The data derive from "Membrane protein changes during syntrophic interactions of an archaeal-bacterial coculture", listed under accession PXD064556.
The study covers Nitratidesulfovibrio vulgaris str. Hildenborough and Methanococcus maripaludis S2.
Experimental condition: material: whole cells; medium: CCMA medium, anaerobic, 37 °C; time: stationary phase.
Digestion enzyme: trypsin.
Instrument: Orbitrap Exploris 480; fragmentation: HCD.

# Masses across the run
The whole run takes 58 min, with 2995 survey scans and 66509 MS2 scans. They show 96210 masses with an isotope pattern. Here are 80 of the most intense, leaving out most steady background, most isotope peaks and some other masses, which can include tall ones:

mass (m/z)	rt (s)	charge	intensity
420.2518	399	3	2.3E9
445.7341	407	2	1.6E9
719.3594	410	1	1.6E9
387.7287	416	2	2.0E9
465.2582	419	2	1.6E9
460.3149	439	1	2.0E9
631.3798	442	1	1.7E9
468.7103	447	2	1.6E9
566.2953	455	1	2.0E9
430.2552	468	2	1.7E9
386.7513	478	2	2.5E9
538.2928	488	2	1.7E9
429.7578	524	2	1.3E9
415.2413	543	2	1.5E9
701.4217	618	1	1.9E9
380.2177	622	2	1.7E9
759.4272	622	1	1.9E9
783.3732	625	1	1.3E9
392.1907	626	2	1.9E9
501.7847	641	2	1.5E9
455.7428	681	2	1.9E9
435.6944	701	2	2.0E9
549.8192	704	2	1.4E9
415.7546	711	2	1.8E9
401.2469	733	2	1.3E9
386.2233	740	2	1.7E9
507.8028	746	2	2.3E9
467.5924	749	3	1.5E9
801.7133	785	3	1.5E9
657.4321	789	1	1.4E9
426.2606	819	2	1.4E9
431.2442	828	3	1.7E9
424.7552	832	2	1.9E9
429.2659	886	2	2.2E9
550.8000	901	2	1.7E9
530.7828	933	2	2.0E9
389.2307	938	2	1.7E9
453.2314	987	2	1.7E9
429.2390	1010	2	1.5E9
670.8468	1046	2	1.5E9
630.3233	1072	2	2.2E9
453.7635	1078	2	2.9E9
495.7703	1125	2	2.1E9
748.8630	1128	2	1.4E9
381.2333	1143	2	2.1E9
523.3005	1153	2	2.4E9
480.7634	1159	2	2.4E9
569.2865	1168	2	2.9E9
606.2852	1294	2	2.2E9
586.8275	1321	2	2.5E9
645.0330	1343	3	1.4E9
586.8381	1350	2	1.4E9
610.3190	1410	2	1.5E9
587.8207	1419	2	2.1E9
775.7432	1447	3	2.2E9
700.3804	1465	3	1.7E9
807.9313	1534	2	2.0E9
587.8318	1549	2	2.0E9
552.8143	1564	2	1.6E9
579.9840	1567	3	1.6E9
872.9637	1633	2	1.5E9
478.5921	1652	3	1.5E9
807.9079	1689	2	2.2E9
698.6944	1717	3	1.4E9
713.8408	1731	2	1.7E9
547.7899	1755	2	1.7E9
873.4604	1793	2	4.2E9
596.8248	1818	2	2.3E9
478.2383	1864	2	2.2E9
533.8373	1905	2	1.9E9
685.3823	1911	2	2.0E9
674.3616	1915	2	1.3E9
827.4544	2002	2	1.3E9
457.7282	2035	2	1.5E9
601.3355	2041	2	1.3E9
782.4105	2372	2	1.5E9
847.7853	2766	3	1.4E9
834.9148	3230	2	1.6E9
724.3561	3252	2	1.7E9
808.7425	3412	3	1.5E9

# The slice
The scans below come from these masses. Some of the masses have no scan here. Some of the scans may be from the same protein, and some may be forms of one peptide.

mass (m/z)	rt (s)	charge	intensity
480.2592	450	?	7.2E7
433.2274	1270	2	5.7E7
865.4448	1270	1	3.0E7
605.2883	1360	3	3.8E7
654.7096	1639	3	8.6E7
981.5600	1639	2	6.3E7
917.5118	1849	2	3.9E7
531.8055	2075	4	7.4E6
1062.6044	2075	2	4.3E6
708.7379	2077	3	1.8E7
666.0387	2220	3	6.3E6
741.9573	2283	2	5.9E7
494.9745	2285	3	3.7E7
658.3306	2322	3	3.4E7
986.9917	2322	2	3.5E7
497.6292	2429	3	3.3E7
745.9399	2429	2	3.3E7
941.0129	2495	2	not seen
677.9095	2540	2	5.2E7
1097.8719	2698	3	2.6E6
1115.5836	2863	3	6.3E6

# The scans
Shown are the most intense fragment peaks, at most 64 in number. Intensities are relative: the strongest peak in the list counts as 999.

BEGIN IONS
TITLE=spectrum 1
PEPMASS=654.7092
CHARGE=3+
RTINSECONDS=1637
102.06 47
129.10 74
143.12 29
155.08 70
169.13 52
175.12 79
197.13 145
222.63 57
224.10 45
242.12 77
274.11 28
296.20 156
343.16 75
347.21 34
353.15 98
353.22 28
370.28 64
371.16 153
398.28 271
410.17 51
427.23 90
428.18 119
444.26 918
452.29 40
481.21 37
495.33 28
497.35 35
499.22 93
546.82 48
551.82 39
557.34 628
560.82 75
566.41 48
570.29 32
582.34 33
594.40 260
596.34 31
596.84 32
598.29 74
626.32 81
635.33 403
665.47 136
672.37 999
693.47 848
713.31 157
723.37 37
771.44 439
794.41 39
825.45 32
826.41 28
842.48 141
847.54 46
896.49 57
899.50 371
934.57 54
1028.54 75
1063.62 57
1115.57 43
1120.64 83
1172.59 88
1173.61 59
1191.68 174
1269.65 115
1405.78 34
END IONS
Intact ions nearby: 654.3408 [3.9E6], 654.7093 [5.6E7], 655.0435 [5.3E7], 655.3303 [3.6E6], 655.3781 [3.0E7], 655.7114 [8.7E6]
Marked peaks: 175.12 is y(1); 347.21 is y(3); 444.26 is y(4); 222.63 is y(4)++; 557.34 is y(5); 672.37 is y(6); 771.44 is y(7); 842.48 is y(8); 899.50 is y(9); 1028.54 is y(10); 1115.57 is y(11); 1172.59 is y(12); 1269.65 is y(13); 635.33 is y(13)++; 398.28 is b(4); 495.33 is b(5); 594.40 is b(6); 693.47 is b(7); 847.54 is b(9); 934.57 is b(10); 1063.62 is b(11); 1120.64 is b(12); 560.82 is b(12)++; 1191.68 is b(13); 596.34 is b(13)++; 1405.78 is b(15); 427.23 is y(4)-NH3; 825.45 is y(8)-NH3; 626.32 is y(13)-H2O++; 551.82 is b(12)-H2O++; 370.28 is a(4); 566.41 is a(6); 665.47 is a(7); 155.08 is int(PG); 169.13 is int(VP-CO); 197.13 is int(VP); 224.10 is int(PGS-H2O); 242.12 is int(PGS); 274.11 is int(GSE); 296.20 is int(VPV); 343.16 is int(GAVD); 353.22 is int(GVPV); 371.16 is int(PGSE); 428.18 is int(PGSEG); 499.22 is int(PGSEGA); 102.06 is imm E; 596.84 is b(13)++ isotope
Leading candidate: KLGVPVVPGSEGAVDIPTAR (99%)
Protein: pyruvate carboxylase (Dvul_1328, A0A0H3A7S6, Nitratidesulfovibrio vulgaris)

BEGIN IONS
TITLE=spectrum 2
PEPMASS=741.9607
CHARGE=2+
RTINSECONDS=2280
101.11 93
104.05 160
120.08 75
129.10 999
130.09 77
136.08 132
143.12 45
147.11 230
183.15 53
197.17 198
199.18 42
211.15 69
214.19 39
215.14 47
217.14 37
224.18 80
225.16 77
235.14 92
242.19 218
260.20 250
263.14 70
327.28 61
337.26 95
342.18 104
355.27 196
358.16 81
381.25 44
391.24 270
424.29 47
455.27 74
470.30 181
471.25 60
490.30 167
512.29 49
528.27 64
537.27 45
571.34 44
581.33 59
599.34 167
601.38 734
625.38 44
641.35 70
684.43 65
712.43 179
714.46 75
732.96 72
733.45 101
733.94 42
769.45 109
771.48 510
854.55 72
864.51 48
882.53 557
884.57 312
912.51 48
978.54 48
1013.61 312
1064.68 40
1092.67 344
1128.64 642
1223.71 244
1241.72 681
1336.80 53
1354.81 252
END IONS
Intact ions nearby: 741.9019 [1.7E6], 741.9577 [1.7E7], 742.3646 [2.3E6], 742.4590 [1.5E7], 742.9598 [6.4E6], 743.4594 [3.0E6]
Marked peaks: 147.11 is y(1); 260.20 is y(2); 391.24 is y(3); 601.38 is y(5); 714.46 is y(6); 771.48 is y(7); 884.57 is y(8); 1013.61 is y(9); 1128.64 is y(10); 1241.72 is y(11); 1354.81 is y(12); 242.19 is b(2); 355.27 is b(3); 470.30 is b(4); 599.34 is b(5); 712.43 is b(6); 769.45 is b(7); 882.53 is b(8); 490.30 is b(9)++; 1092.67 is b(10); 1223.71 is b(11); 1336.80 is b(12); 129.10 is y(1)-H2O; 130.09 is y(1)-NH3; 224.18 is b(2)-H2O; 225.16 is b(2)-NH3; 337.26 is b(3)-H2O; 581.33 is b(5)-H2O; 101.11 is a(1); 214.19 is a(2); 327.28 is a(3); 684.43 is a(6); 1064.68 is a(10); 732.96 is precursor-H2O++; 183.15 is int(LP-CO); 211.15 is int(LP); 342.18 is int(PIM); 358.16 is int(IDE); 381.25 is int(IGLP); 455.27 is int(LPIM); 471.25 is int(LIDE); 104.05 is imm M; 733.45 is precursor-H2O++ isotope
Leading candidate: KLIDEIGLPIMLK (99%)
Protein: pyruvate carboxylase (Dvul_1328, A0A0H3A7S6, Nitratidesulfovibrio vulgaris)

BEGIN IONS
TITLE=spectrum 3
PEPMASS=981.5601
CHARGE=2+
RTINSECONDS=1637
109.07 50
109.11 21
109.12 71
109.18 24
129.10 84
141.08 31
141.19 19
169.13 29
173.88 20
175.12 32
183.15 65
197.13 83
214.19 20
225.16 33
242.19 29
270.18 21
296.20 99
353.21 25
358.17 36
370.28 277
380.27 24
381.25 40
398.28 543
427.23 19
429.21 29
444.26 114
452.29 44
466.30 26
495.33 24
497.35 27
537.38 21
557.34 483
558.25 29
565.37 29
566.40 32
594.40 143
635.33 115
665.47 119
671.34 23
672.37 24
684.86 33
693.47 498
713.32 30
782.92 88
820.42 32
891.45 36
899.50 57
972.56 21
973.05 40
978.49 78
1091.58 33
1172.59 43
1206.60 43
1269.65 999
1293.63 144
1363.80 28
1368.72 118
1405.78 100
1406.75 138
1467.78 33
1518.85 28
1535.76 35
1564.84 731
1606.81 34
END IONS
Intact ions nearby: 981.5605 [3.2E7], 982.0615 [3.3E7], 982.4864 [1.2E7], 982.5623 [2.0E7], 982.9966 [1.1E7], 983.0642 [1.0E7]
Same neutral mass as scan 1, in a different charge state and at about the same time. The peaks in common include scan 1's y(1), y(4), y(5), y(6), y(9), y(12), y(13) and y(13)++.
Marked peaks: 175.12 is y(1); 444.26 is y(4); 557.34 is y(5); 672.37 is y(6); 899.50 is y(9); 1172.59 is y(12); 1269.65 is y(13); 635.33 is y(13)++; 1368.72 is y(14); 684.86 is y(14)++; 1467.78 is y(15); 1564.84 is y(16); 782.92 is y(16)++; 242.19 is b(2); 398.28 is b(4); 495.33 is b(5); 594.40 is b(6); 693.47 is b(7); 1405.78 is b(15); 1518.85 is b(16); 427.23 is y(4)-NH3; 225.16 is b(2)-NH3; 380.27 is b(4)-H2O; 381.25 is b(4)-NH3; 214.19 is a(2); 370.28 is a(4); 566.40 is a(6); 665.47 is a(7); 972.56 is precursor-H2O++; 973.05 is precursor-NH3++; 169.13 is int(VP-CO); 197.13 is int(VP); 270.18 is int(LGV); 296.20 is int(VPV)
Leading candidate: KLGVPVVPGSEGAVDIPTAR (99%)
Protein: pyruvate carboxylase (Dvul_1328, A0A0H3A7S6, Nitratidesulfovibrio vulgaris)
Likely also present: SGAAAAEISDLSASSTAVAER (2+, m/z 982.49): 358.17 is b(5); 429.21 is b(6); 558.25 is b(7); 671.34 is b(8); 820.42 is y(8); 891.45 is y(9); 978.49 is y(10); 1091.58 is y(11); 1206.60 is y(12); 1293.63 is y(13); 1535.76 is y(15)

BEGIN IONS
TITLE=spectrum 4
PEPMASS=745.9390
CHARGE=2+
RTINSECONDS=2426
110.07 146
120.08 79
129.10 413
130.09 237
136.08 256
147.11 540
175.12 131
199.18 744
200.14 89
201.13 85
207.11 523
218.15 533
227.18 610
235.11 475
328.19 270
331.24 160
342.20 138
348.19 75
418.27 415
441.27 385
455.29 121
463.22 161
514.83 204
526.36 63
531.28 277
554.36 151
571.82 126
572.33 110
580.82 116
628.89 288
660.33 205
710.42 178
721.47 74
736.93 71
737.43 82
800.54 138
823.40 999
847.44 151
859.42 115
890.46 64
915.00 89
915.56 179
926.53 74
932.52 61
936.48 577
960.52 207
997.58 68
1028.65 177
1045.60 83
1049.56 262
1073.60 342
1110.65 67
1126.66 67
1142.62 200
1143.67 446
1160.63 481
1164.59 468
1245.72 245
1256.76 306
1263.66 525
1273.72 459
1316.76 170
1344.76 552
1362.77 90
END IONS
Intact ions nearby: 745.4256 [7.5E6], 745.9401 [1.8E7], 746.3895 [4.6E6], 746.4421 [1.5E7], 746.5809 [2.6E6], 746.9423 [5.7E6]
Marked peaks: 147.11 is y(1); 218.15 is y(2); 331.24 is y(3); 418.27 is y(4); 800.54 is y(7); 915.56 is y(8); 1028.65 is y(9); 514.83 is y(9)++; 1143.67 is y(10); 1256.76 is y(11); 628.89 is y(11)++; 710.42 is y(12)++; 235.11 is b(2); 348.19 is b(3); 463.22 is b(4); 847.44 is b(7); 960.52 is b(8); 1073.60 is b(9); 1160.63 is b(10); 580.82 is b(10)++; 1273.72 is b(11); 1344.76 is b(12); 129.10 is y(1)-H2O; 130.09 is y(1)-NH3; 200.14 is y(2)-H2O; 201.13 is y(2)-NH3; 1126.66 is y(10)-NH3; 1142.62 is b(10)-H2O; 571.82 is b(10)-H2O++; 207.11 is a(2); 932.52 is a(8); 1045.60 is a(9); 1245.72 is a(11); 1316.76 is a(12); 736.93 is precursor-H2O++; 737.43 is precursor-NH3++; 342.20 is int(LDI); 136.08 is imm Y
Leading candidate: AYLDIDRIISLAK (99%)
Protein: pyruvate carboxylase (Dvul_1328, A0A0H3A7S6, Nitratidesulfovibrio vulgaris)
Likely also present: LIVDLIYEGGLER (2+, m/z 745.42): 175.12 is y(1); 227.18 is b(2); 441.27 is b(4); 554.36 is b(5); 660.33 is y(6); 823.40 is y(7); 936.48 is y(8); 1049.56 is y(9); 1164.59 is y(10); 1263.66 is y(11)

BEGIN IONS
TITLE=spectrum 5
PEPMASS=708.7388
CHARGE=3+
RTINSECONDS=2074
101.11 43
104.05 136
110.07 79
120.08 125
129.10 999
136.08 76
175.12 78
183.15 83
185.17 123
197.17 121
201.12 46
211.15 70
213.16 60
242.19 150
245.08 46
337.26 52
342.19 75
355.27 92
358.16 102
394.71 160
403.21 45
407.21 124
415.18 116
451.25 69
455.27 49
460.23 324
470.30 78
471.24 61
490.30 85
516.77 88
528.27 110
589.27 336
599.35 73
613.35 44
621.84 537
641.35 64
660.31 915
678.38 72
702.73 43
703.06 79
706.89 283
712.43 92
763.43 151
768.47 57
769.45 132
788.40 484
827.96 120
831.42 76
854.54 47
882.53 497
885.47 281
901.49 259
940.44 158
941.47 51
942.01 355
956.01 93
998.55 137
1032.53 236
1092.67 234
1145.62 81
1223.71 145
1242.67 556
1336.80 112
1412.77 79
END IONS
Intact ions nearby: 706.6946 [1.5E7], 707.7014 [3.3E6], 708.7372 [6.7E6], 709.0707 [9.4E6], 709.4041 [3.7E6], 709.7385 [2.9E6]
Relative to scan 2, the neutral mass is about 641.29 Da heavier. The peaks in common include scan 2's b(5), b(6), b(7), b(8), b(9)++, b(10), b(11) and b(12). Moved by the same mass: that scan's y(1) to 788.40 (y(9) here), y(2) to 901.49 (y(10) here), y(3) to 1032.53 (y(11) here), y(5) to 1242.67 (y(13) here), y(7) to 1412.77 (y(15) here).
Marked peaks: 175.12 is y(1); 403.21 is y(5); 460.23 is y(6); 589.27 is y(7); 660.31 is y(8); 788.40 is y(9); 394.71 is y(9)++; 901.49 is y(10); 451.25 is y(10)++; 1032.53 is y(11); 516.77 is y(11)++; 1145.62 is y(12); 1242.67 is y(13); 621.84 is y(13)++; 678.38 is y(14)++; 1412.77 is y(15); 706.89 is y(15)++; 763.43 is y(16)++; 827.96 is y(17)++; 885.47 is y(18)++; 942.01 is y(19)++; 998.55 is y(20)++; 242.19 is b(2); 355.27 is b(3); 470.30 is b(4); 599.35 is b(5); 712.43 is b(6); 769.45 is b(7); 882.53 is b(8); 490.30 is b(9)++; 1092.67 is b(10); 1223.71 is b(11); 1336.80 is b(12); 768.47 is b(14)++; 337.26 is b(3)-H2O; 101.11 is a(1); 854.54 is a(8); 702.73 is precursor-H2O+++; 703.06 is precursor-NH3+++; 183.15 is int(LP-CO); 211.15 is int(LP); 245.08 is int(DE); 342.19 is int(PIM); 358.16 is int(IDE); 415.18 is int(DEIG); 455.27 is int(LPIM); 104.05 is imm M
Leading candidate: KLIDEIGLPIMLKAEGGGGGR (99%)
Protein: pyruvate carboxylase (Dvul_1328, A0A0H3A7S6, Nitratidesulfovibrio vulgaris)

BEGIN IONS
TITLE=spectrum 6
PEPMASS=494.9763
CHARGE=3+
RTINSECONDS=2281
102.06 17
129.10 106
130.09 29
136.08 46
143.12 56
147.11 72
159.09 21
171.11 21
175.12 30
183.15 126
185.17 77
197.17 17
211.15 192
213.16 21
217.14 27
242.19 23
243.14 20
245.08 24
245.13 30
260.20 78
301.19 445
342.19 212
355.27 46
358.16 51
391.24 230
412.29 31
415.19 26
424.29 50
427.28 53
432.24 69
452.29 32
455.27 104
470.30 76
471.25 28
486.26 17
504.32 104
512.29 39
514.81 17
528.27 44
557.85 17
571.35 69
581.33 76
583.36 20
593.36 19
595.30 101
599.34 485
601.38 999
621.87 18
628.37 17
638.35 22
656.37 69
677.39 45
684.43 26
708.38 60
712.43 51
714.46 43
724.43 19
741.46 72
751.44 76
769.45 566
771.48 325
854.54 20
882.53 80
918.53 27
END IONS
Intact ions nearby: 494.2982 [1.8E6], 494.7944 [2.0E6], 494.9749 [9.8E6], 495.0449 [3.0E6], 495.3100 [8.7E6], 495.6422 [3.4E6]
The same neutral mass as scan 2, in a different charge state and at about the same time. Shared peaks include that scan's b(7), b(8), y(1), y(2), y(3), y(5), y(6) and y(7).
Marked peaks: 147.11 is y(1); 260.20 is y(2); 391.24 is y(3); 504.32 is y(4); 601.38 is y(5); 301.19 is y(5)++; 714.46 is y(6); 771.48 is y(7); 242.19 is b(2); 355.27 is b(3); 470.30 is b(4); 599.34 is b(5); 712.43 is b(6); 769.45 is b(7); 882.53 is b(8); 129.10 is y(1)-H2O; 130.09 is y(1)-NH3; 452.29 is b(4)-H2O; 581.33 is b(5)-H2O; 751.44 is b(7)-H2O; 571.35 is a(5); 684.43 is a(6); 741.46 is a(7); 854.54 is a(8); 143.12 is int(IG-CO); 171.11 is int(IG); 183.15 is int(LP-CO); 211.15 is int(LP); 217.14 is int(IM-CO); 243.14 is int(EI); 245.08 is int(DE); 245.13 is int(IM); 342.19 is int(PIM); 358.16 is int(IDE); 415.19 is int(DEIG); 455.27 is int(LPIM); 102.06 is imm E
Leading candidate: KLIDEIGLPIMLK (99%)
Protein: pyruvate carboxylase (Dvul_1328, A0A0H3A7S6, Nitratidesulfovibrio vulgaris)
Likely also present: VIEAIKEKFPLLYWAR (4+, m/z 494.79): 175.12 is y(1); 213.16 is b(2); 432.24 is y(3); 595.30 is y(4); 708.38 is y(5); 918.53 is y(7)

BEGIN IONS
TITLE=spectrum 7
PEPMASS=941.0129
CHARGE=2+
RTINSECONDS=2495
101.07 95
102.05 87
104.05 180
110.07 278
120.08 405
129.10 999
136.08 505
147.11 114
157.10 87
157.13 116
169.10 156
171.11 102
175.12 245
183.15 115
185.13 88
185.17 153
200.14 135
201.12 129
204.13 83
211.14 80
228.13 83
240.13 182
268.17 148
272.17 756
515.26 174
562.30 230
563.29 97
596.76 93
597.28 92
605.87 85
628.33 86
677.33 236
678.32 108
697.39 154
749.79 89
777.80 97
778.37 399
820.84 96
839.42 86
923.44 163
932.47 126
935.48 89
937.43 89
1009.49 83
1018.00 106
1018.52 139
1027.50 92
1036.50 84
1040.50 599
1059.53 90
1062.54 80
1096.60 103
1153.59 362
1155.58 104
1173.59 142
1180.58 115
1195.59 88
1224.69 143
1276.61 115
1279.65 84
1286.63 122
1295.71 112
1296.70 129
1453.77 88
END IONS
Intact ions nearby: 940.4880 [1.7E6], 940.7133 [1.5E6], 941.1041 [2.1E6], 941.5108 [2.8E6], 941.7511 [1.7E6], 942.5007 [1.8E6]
Marked peaks: 175.12 is y(1); 272.17 is y(2); 515.26 is y(5); 628.33 is y(6); 1224.69 is y(11); 1027.50 is b(11); 1009.49 is b(11)-H2O; 101.07 is imm Q; 102.05 is imm E
Leading candidate: TSPAASAAQELLLLGADPR (90%)
Protein: pyruvate carboxylase (Dvul_1328, A0A0H3A7S6, Nitratidesulfovibrio vulgaris)

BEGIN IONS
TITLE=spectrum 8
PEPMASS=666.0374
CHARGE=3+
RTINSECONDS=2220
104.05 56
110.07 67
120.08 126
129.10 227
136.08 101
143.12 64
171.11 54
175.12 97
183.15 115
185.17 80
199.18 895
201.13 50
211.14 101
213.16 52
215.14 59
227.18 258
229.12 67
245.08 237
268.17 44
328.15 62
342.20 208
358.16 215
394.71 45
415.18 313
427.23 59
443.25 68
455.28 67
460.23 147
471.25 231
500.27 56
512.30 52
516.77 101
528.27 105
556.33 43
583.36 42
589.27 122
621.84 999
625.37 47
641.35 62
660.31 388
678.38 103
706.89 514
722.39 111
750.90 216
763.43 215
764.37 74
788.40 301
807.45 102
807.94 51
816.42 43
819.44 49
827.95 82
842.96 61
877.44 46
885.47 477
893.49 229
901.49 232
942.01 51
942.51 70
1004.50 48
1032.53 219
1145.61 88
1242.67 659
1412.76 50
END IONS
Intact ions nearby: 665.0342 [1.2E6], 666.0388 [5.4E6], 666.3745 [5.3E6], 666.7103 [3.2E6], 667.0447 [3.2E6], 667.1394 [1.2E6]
Compared with scan 5, the neutral mass is about 128.10 Da lighter. The peaks in common include scan 5's y(13)++, y(14)++, y(15), y(15)++, y(16)++, y(17)++, y(18)++ and y(19)++. Shifted by that mass: that scan's b(4) to 342.20 (b(3) here), b(5) to 471.25 (b(4) here), b(7) to 641.35 (b(6) here).
Marked peaks: 175.12 is y(1); 460.23 is y(6); 589.27 is y(7); 660.31 is y(8); 788.40 is y(9); 394.71 is y(9)++; 901.49 is y(10); 1032.53 is y(11); 516.77 is y(11)++; 1145.61 is y(12); 1242.67 is y(13); 621.84 is y(13)++; 678.38 is y(14)++; 1412.76 is y(15); 706.89 is y(15)++; 763.43 is y(16)++; 827.95 is y(17)++; 885.47 is y(18)++; 942.01 is y(19)++; 227.18 is b(2); 342.20 is b(3); 471.25 is b(4); 641.35 is b(6); 819.44 is y(17)-NH3++; 199.18 is a(2); 443.25 is a(4); 143.12 is int(IG-CO); 171.11 is int(IG); 183.15 is int(LP-CO); 201.13 is int(ID-CO); 211.14 is int(LP); 229.12 is int(ID); 245.08 is int(DE); 268.17 is int(GLP); 358.16 is int(IDE); 415.18 is int(DEIG); 583.36 is int(PIMLK); 104.05 is imm M; 942.51 is y(19)++ isotope
Leading candidate: LIDEIGLPIMLKAEGGGGGR (99%)
Protein: pyruvate carboxylase (Dvul_1328, A0A0H3A7S6, Nitratidesulfovibrio vulgaris)

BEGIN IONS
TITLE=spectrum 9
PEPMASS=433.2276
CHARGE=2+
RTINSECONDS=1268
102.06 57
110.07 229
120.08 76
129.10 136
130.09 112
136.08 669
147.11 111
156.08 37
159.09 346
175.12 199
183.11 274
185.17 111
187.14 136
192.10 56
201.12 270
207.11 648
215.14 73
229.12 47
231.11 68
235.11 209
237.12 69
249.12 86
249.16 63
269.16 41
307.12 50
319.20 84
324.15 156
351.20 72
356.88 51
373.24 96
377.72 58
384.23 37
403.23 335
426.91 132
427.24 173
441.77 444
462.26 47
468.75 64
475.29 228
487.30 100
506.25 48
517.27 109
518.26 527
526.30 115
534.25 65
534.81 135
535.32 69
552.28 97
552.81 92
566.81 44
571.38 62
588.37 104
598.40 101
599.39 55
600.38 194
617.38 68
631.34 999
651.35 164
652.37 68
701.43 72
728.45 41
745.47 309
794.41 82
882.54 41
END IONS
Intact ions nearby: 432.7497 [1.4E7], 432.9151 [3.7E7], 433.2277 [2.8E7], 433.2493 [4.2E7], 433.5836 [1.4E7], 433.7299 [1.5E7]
Relative to scan 4, the neutral mass is about 625.42 Da lighter. The peaks in common include that scan's b(2). Moved by the same mass: that scan's y(7) to 175.12 (y(1) here), y(9) to 403.23 (y(3) here), y(10) to 518.26 (y(4) here), y(11) to 631.34 (y(5) here).
Marked peaks: 175.12 is y(1); 403.23 is y(3); 518.26 is y(4); 631.34 is y(5); 794.41 is y(6); 235.11 is b(2); 207.11 is a(2); 136.08 is imm Y
Leading candidate: AYLDIDR (99%)
Protein: pyruvate carboxylase (Dvul_1328, A0A0H3A7S6, Nitratidesulfovibrio vulgaris)

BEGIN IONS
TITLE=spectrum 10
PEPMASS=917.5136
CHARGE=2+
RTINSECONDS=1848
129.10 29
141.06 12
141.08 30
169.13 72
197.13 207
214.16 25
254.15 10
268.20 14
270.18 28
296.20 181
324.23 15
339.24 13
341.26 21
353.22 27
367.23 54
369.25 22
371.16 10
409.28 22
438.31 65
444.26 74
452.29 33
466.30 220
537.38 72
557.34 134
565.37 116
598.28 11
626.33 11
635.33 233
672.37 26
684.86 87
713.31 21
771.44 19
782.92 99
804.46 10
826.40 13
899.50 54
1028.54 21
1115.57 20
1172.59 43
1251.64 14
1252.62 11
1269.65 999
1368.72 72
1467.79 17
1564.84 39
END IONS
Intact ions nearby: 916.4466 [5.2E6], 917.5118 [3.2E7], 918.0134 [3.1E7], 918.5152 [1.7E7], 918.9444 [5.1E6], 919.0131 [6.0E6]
Relative to scan 3, this peptide measures about 128.09 Da lighter. Recurring here: scan 3's y(12), y(13), y(13)++, y(14), y(14)++, y(15), y(16) and y(16)++. Moved by the same mass: scan 3's b(4) to 270.18 (b(3) here), b(5) to 367.23 (b(4) here), b(6) to 466.30 (b(5) here), b(7) to 565.37 (b(6) here).
Marked peaks: 444.26 is y(4); 557.34 is y(5); 672.37 is y(6); 771.44 is y(7); 899.50 is y(9); 1028.54 is y(10); 1115.57 is y(11); 1172.59 is y(12); 1269.65 is y(13); 635.33 is y(13)++; 1368.72 is y(14); 684.86 is y(14)++; 1467.79 is y(15); 1564.84 is y(16); 782.92 is y(16)++; 270.18 is b(3); 367.23 is b(4); 466.30 is b(5); 565.37 is b(6); 1251.64 is y(13)-H2O; 1252.62 is y(13)-NH3; 626.33 is y(13)-H2O++; 339.24 is a(4); 438.31 is a(5); 537.38 is a(6); 169.13 is int(VP-CO); 197.13 is int(VP); 254.15 is int(GVP); 296.20 is int(VPV); 353.22 is int(GVPV); 371.16 is int(PGSE)
Leading candidate: LGVPVVPGSEGAVDIPTAR (99%)
Protein: pyruvate carboxylase (Dvul_1328, A0A0H3A7S6, Nitratidesulfovibrio vulgaris)

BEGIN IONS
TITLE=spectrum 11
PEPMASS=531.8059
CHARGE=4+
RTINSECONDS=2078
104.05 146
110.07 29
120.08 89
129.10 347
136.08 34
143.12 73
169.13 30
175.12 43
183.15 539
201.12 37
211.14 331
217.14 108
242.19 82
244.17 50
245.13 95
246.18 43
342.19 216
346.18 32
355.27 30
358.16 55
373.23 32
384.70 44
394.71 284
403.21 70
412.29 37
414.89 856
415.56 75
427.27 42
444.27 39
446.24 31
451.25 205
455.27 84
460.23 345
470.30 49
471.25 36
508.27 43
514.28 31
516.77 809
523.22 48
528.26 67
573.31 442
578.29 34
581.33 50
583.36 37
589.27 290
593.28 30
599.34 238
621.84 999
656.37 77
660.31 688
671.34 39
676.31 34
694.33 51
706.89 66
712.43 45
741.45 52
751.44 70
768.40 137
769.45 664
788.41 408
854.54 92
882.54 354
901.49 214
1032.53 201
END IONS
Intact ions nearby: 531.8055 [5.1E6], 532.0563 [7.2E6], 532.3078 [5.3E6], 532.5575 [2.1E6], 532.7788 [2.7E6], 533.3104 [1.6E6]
Same neutral mass as scan 5, at another charge and at about the same time. Recurring here: that scan's y(9), y(9)++, y(10), y(10)++, y(11), y(11)++, y(13)++ and y(15)++.
Marked peaks: 175.12 is y(1); 346.18 is y(4); 403.21 is y(5); 460.23 is y(6); 589.27 is y(7); 660.31 is y(8); 788.41 is y(9); 394.71 is y(9)++; 901.49 is y(10); 451.25 is y(10)++; 1032.53 is y(11); 516.77 is y(11)++; 573.31 is y(12)++; 621.84 is y(13)++; 414.89 is y(13)+++; 706.89 is y(15)++; 242.19 is b(2); 355.27 is b(3); 470.30 is b(4); 599.34 is b(5); 712.43 is b(6); 769.45 is b(7); 882.54 is b(8); 169.13 is b(3)-H2O++; 581.33 is b(5)-H2O; 751.44 is b(7)-H2O; 741.45 is a(7); 854.54 is a(8); 183.15 is int(LP-CO); 211.14 is int(LP); 217.14 is int(IM-CO); 245.13 is int(IM); 342.19 is int(PIM); 358.16 is int(IDE); 373.23 is int(MLK); 444.27 is int(MLKA); 455.27 is int(LPIM); 471.25 is int(LIDE); 104.05 is imm M
Leading candidate: KLIDEIGLPIMLKAEGGGGGR (99%)
Protein: pyruvate carboxylase (Dvul_1328, A0A0H3A7S6, Nitratidesulfovibrio vulgaris)
Likely also present: KAMDFTMPYFDVK (3+, m/z 531.59): 246.18 is y(2); 593.28 is b(5); 671.34 is y(5); 694.33 is b(6); 768.40 is y(6)

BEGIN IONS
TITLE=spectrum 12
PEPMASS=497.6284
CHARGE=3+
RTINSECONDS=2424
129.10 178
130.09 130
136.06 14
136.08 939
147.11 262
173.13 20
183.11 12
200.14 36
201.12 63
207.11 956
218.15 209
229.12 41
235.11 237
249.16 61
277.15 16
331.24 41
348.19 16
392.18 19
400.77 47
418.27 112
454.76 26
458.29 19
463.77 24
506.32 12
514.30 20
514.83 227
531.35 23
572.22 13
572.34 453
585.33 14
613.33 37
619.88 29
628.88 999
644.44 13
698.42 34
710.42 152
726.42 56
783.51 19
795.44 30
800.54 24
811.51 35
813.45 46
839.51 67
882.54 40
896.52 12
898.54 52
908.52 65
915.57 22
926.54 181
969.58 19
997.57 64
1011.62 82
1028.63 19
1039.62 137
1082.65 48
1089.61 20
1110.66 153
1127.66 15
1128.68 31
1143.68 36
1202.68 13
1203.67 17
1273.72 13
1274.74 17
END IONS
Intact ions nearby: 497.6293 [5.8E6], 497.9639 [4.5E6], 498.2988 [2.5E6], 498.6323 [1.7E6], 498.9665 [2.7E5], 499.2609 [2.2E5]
Same neutral mass as scan 4, at another charge and at about the same time. Recurring here: that scan's y(3), y(4), y(7), y(8), y(9)++, y(10), y(11)++ and y(12)++.
Marked peaks: 147.11 is y(1); 218.15 is y(2); 331.24 is y(3); 418.27 is y(4); 531.35 is y(5); 644.44 is y(6); 800.54 is y(7); 400.77 is y(7)++; 915.57 is y(8); 458.29 is y(8)++; 514.83 is y(9)++; 1143.68 is y(10); 572.34 is y(10)++; 628.88 is y(11)++; 710.42 is y(12)++; 235.11 is b(2); 348.19 is b(3); 1273.72 is b(11); 129.10 is y(1)-H2O; 130.09 is y(1)-NH3; 200.14 is y(2)-H2O; 201.12 is y(2)-NH3; 783.51 is y(7)-NH3; 898.54 is y(8)-NH3; 1011.62 is y(9)-NH3; 619.88 is y(11)-H2O++; 207.11 is a(2); 229.12 is int(LD); 249.16 is int(YL-CO); 277.15 is int(YL); 392.18 is int(YLD); 136.08 is imm Y
Leading candidate: AYLDIDRIISLAK (99%)
Protein: pyruvate carboxylase (Dvul_1328, A0A0H3A7S6, Nitratidesulfovibrio vulgaris)

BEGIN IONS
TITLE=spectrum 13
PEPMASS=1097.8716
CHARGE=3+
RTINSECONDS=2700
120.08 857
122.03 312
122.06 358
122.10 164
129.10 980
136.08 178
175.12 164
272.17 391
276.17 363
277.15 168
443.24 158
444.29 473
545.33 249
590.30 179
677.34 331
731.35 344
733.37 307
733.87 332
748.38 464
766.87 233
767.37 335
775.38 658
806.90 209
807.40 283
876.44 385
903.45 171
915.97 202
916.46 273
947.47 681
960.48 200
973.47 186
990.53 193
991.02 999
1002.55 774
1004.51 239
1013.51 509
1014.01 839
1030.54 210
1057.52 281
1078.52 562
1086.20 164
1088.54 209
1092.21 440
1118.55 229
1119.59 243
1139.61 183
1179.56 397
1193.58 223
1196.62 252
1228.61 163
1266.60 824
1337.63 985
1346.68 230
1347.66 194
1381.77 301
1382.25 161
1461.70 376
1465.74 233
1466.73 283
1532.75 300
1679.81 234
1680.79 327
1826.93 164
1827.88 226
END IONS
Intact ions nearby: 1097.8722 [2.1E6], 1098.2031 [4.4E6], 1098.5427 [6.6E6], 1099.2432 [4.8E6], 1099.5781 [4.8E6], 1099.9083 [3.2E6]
Marked peaks: 175.12 is y(1); 272.17 is y(2); 443.24 is y(4); 590.30 is y(5); 677.34 is y(6); 748.38 is y(7); 876.44 is y(8); 947.47 is y(9); 1078.52 is y(10); 1179.56 is y(11); 1266.60 is y(12); 1337.63 is y(13); 1465.74 is y(14); 733.37 is y(14)++; 806.90 is y(15)++; 915.97 is y(17)++; 973.47 is y(18)++; 1118.55 is b(10); 1346.68 is b(12); 1461.70 is b(13); 731.35 is b(13)++; 1532.75 is b(14); 766.87 is b(14)++; 1679.81 is b(15); 1013.51 is b(18)++; 1004.51 is b(18)-H2O++; 1092.21 is precursor-NH3+++; 276.17 is int(FK); 120.08 is imm F; 733.87 is y(14)++ isotope; 767.37 is b(14)++ isotope; 807.40 is y(15)++ isotope; 1014.01 is b(18)++ isotope
Leading candidate: GIFAIRDESELDDAFFKASTMAQASFGNPR (99%)
Protein: pyruvate carboxylase (Dvul_1328, A0A0H3A7S6, Nitratidesulfovibrio vulgaris)
Likely also present: YIIFEDFAGHPEPFLFPR (2+, m/z 1098.05): 1002.55 is y(8); 1139.61 is y(9); 1193.58 is b(10); 1196.62 is y(10)

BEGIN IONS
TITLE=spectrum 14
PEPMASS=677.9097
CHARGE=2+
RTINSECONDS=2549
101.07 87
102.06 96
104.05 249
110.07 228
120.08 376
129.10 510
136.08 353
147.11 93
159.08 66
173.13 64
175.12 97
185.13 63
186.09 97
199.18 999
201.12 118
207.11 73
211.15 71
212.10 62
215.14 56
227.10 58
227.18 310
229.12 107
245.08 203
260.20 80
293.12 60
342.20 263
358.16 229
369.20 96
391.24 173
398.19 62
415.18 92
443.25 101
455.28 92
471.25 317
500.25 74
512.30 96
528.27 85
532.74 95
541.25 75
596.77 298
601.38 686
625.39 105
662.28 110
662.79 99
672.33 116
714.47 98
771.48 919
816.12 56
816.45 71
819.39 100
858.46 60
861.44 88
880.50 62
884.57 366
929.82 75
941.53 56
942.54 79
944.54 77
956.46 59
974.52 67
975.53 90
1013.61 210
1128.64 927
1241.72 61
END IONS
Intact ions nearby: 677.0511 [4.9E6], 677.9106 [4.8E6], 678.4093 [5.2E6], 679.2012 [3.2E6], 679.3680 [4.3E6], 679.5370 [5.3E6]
Compared with scan 2, this peptide measures about 128.10 Da lighter. The peaks in common include scan 2's y(3), y(5), y(6), y(7), y(8), y(9), y(10) and y(11). Moved by the same mass: scan 2's b(4) to 342.20 (b(3) here), b(5) to 471.25 (b(4) here).
Marked peaks: 147.11 is y(1); 260.20 is y(2); 391.24 is y(3); 601.38 is y(5); 714.47 is y(6); 771.48 is y(7); 884.57 is y(8); 1013.61 is y(9); 1128.64 is y(10); 1241.72 is y(11); 227.18 is b(2); 342.20 is b(3); 471.25 is b(4); 129.10 is y(1)-H2O; 199.18 is a(2); 443.25 is a(4); 201.12 is int(ID-CO); 211.15 is int(LP); 229.12 is int(ID); 245.08 is int(DE); 358.16 is int(IDE); 102.06 is imm E; 104.05 is imm M
Leading candidate: LIDEIGLPIMLK (99%)
Protein: pyruvate carboxylase (Dvul_1328, A0A0H3A7S6, Nitratidesulfovibrio vulgaris)

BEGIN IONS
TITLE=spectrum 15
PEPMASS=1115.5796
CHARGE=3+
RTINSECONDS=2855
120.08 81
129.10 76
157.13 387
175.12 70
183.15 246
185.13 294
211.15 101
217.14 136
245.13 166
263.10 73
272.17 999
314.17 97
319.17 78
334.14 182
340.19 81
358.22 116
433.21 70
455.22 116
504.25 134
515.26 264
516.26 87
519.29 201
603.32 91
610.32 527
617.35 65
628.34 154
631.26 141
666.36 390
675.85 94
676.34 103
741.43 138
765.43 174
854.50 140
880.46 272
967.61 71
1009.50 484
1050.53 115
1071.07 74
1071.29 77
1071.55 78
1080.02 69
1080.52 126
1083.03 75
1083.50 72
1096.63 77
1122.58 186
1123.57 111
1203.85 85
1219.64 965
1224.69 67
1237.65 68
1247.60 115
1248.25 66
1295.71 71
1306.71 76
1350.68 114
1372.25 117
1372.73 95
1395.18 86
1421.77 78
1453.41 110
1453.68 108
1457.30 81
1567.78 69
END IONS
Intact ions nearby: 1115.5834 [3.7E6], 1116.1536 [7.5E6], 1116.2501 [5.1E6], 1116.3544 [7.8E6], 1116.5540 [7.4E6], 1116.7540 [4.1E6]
Compared with scan 7, the neutral mass is about 1463.71 Da heavier. Recurring here: scan 7's y(1), y(2), y(5), y(6) and y(11).
Marked peaks: 175.12 is y(1); 272.17 is y(2); 515.26 is y(5); 628.34 is y(6); 741.43 is y(7); 854.50 is y(8); 1096.63 is y(10); 1224.69 is y(11); 263.10 is b(2); 334.14 is b(3); 433.21 is b(4); 504.25 is b(5); 603.32 is b(6); 1350.68 is b(27)-NH3++; 120.08 is imm F
Leading candidate: FDAVAVMTATDVDKTSPAASAAQELLLLGADPR (90%)
Protein: pyruvate carboxylase (Dvul_1328, A0A0H3A7S6, Nitratidesulfovibrio vulgaris)

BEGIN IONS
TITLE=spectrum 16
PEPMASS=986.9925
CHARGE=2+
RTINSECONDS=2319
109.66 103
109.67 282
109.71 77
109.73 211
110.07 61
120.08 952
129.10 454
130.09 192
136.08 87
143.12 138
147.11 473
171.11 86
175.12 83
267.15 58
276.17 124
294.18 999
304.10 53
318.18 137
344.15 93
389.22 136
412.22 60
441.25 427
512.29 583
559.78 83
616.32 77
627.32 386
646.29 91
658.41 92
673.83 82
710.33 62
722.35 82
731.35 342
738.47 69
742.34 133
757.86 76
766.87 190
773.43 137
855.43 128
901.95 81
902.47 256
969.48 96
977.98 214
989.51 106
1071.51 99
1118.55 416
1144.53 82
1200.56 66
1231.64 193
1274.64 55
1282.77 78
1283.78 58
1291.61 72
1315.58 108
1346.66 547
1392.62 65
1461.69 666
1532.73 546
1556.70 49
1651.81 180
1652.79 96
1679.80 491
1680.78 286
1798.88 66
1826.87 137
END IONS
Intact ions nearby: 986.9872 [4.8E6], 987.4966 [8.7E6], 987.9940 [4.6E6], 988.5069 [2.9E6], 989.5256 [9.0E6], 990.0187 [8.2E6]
Compared with scan 13, this peptide measures about 1318.62 Da lighter. Recurring here: that scan's b(10), b(12), b(13), b(13)++, b(14), b(14)++ and b(15).
Marked peaks: 147.11 is y(1); 294.18 is y(2); 441.25 is y(3); 512.29 is y(4); 627.32 is y(5); 742.34 is y(6); 855.43 is y(7); 1071.51 is y(9); 1315.58 is y(11); 901.95 is y(15)++; 171.11 is b(2); 318.18 is b(3); 389.22 is b(4); 658.41 is b(6); 773.43 is b(7); 902.47 is b(8); 989.51 is b(9); 1118.55 is b(10); 559.78 is b(10)++; 1231.64 is b(11); 616.32 is b(11)++; 1346.66 is b(12); 673.83 is b(12)++; 1461.69 is b(13); 731.35 is b(13)++; 1532.73 is b(14); 766.87 is b(14)++; 1679.80 is b(15); 1826.87 is b(16); 129.10 is y(1)-H2O; 130.09 is y(1)-NH3; 276.17 is y(2)-H2O; 722.35 is b(13)-H2O++; 757.86 is b(14)-H2O++; 143.12 is a(2); 1651.81 is a(15); 1798.88 is a(16); 977.98 is precursor-H2O++; 344.15 is int(LDD); 120.08 is imm F
Leading candidate: GIFAIRDESELDDAFFK (99%)
Protein: pyruvate carboxylase (Dvul_1328, A0A0H3A7S6, Nitratidesulfovibrio vulgaris)

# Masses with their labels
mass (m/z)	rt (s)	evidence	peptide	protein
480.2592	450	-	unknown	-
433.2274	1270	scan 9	AYLDIDR	pyruvate carboxylase (A0A0H3A7S6)
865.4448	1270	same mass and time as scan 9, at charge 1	AYLDIDR	pyruvate carboxylase (A0A0H3A7S6)
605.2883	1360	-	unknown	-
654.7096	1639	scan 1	KLGVPVVPGSEGAVDIPTAR	pyruvate carboxylase (A0A0H3A7S6)
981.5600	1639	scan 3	KLGVPVVPGSEGAVDIPTAR	pyruvate carboxylase (A0A0H3A7S6)
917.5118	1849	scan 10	LGVPVVPGSEGAVDIPTAR	pyruvate carboxylase (A0A0H3A7S6)
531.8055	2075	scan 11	KLIDEIGLPIMLKAEGGGGGR	pyruvate carboxylase (A0A0H3A7S6)
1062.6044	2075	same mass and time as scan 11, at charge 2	KLIDEIGLPIMLKAEGGGGGR	pyruvate carboxylase (A0A0H3A7S6)
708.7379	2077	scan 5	KLIDEIGLPIMLKAEGGGGGR	pyruvate carboxylase (A0A0H3A7S6)
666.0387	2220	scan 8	LIDEIGLPIMLKAEGGGGGR	pyruvate carboxylase (A0A0H3A7S6)
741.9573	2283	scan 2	KLIDEIGLPIMLK	pyruvate carboxylase (A0A0H3A7S6)
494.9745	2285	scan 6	KLIDEIGLPIMLK	pyruvate carboxylase (A0A0H3A7S6)
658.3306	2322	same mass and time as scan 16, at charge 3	GIFAIRDESELDDAFFK	pyruvate carboxylase (A0A0H3A7S6)
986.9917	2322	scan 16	GIFAIRDESELDDAFFK	pyruvate carboxylase (A0A0H3A7S6)
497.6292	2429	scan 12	AYLDIDRIISLAK	pyruvate carboxylase (A0A0H3A7S6)
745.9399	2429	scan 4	AYLDIDRIISLAK	pyruvate carboxylase (A0A0H3A7S6)
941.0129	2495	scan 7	TSPAASAAQELLLLGADPR	pyruvate carboxylase (A0A0H3A7S6)
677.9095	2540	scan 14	LIDEIGLPIMLK	pyruvate carboxylase (A0A0H3A7S6)
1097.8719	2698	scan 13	GIFAIRDESELDDAFFKASTMAQASFGNPR	pyruvate carboxylase (A0A0H3A7S6)
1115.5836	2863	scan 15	FDAVAVMTATDVDKTSPAASAAQELLLLGADPR	pyruvate carboxylase (A0A0H3A7S6)

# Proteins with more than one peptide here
- Scans 1, 2, 3, 4, 5, 6, 7, 8, 9, 10, 11, 12, 13, 14, 15 and 16: 12 peptides of pyruvate carboxylase (Dvul_1328, A0A0H3A7S6, Nitratidesulfovibrio vulgaris). These scans cover residues 38-83 and 137-207 of its 1234 residues.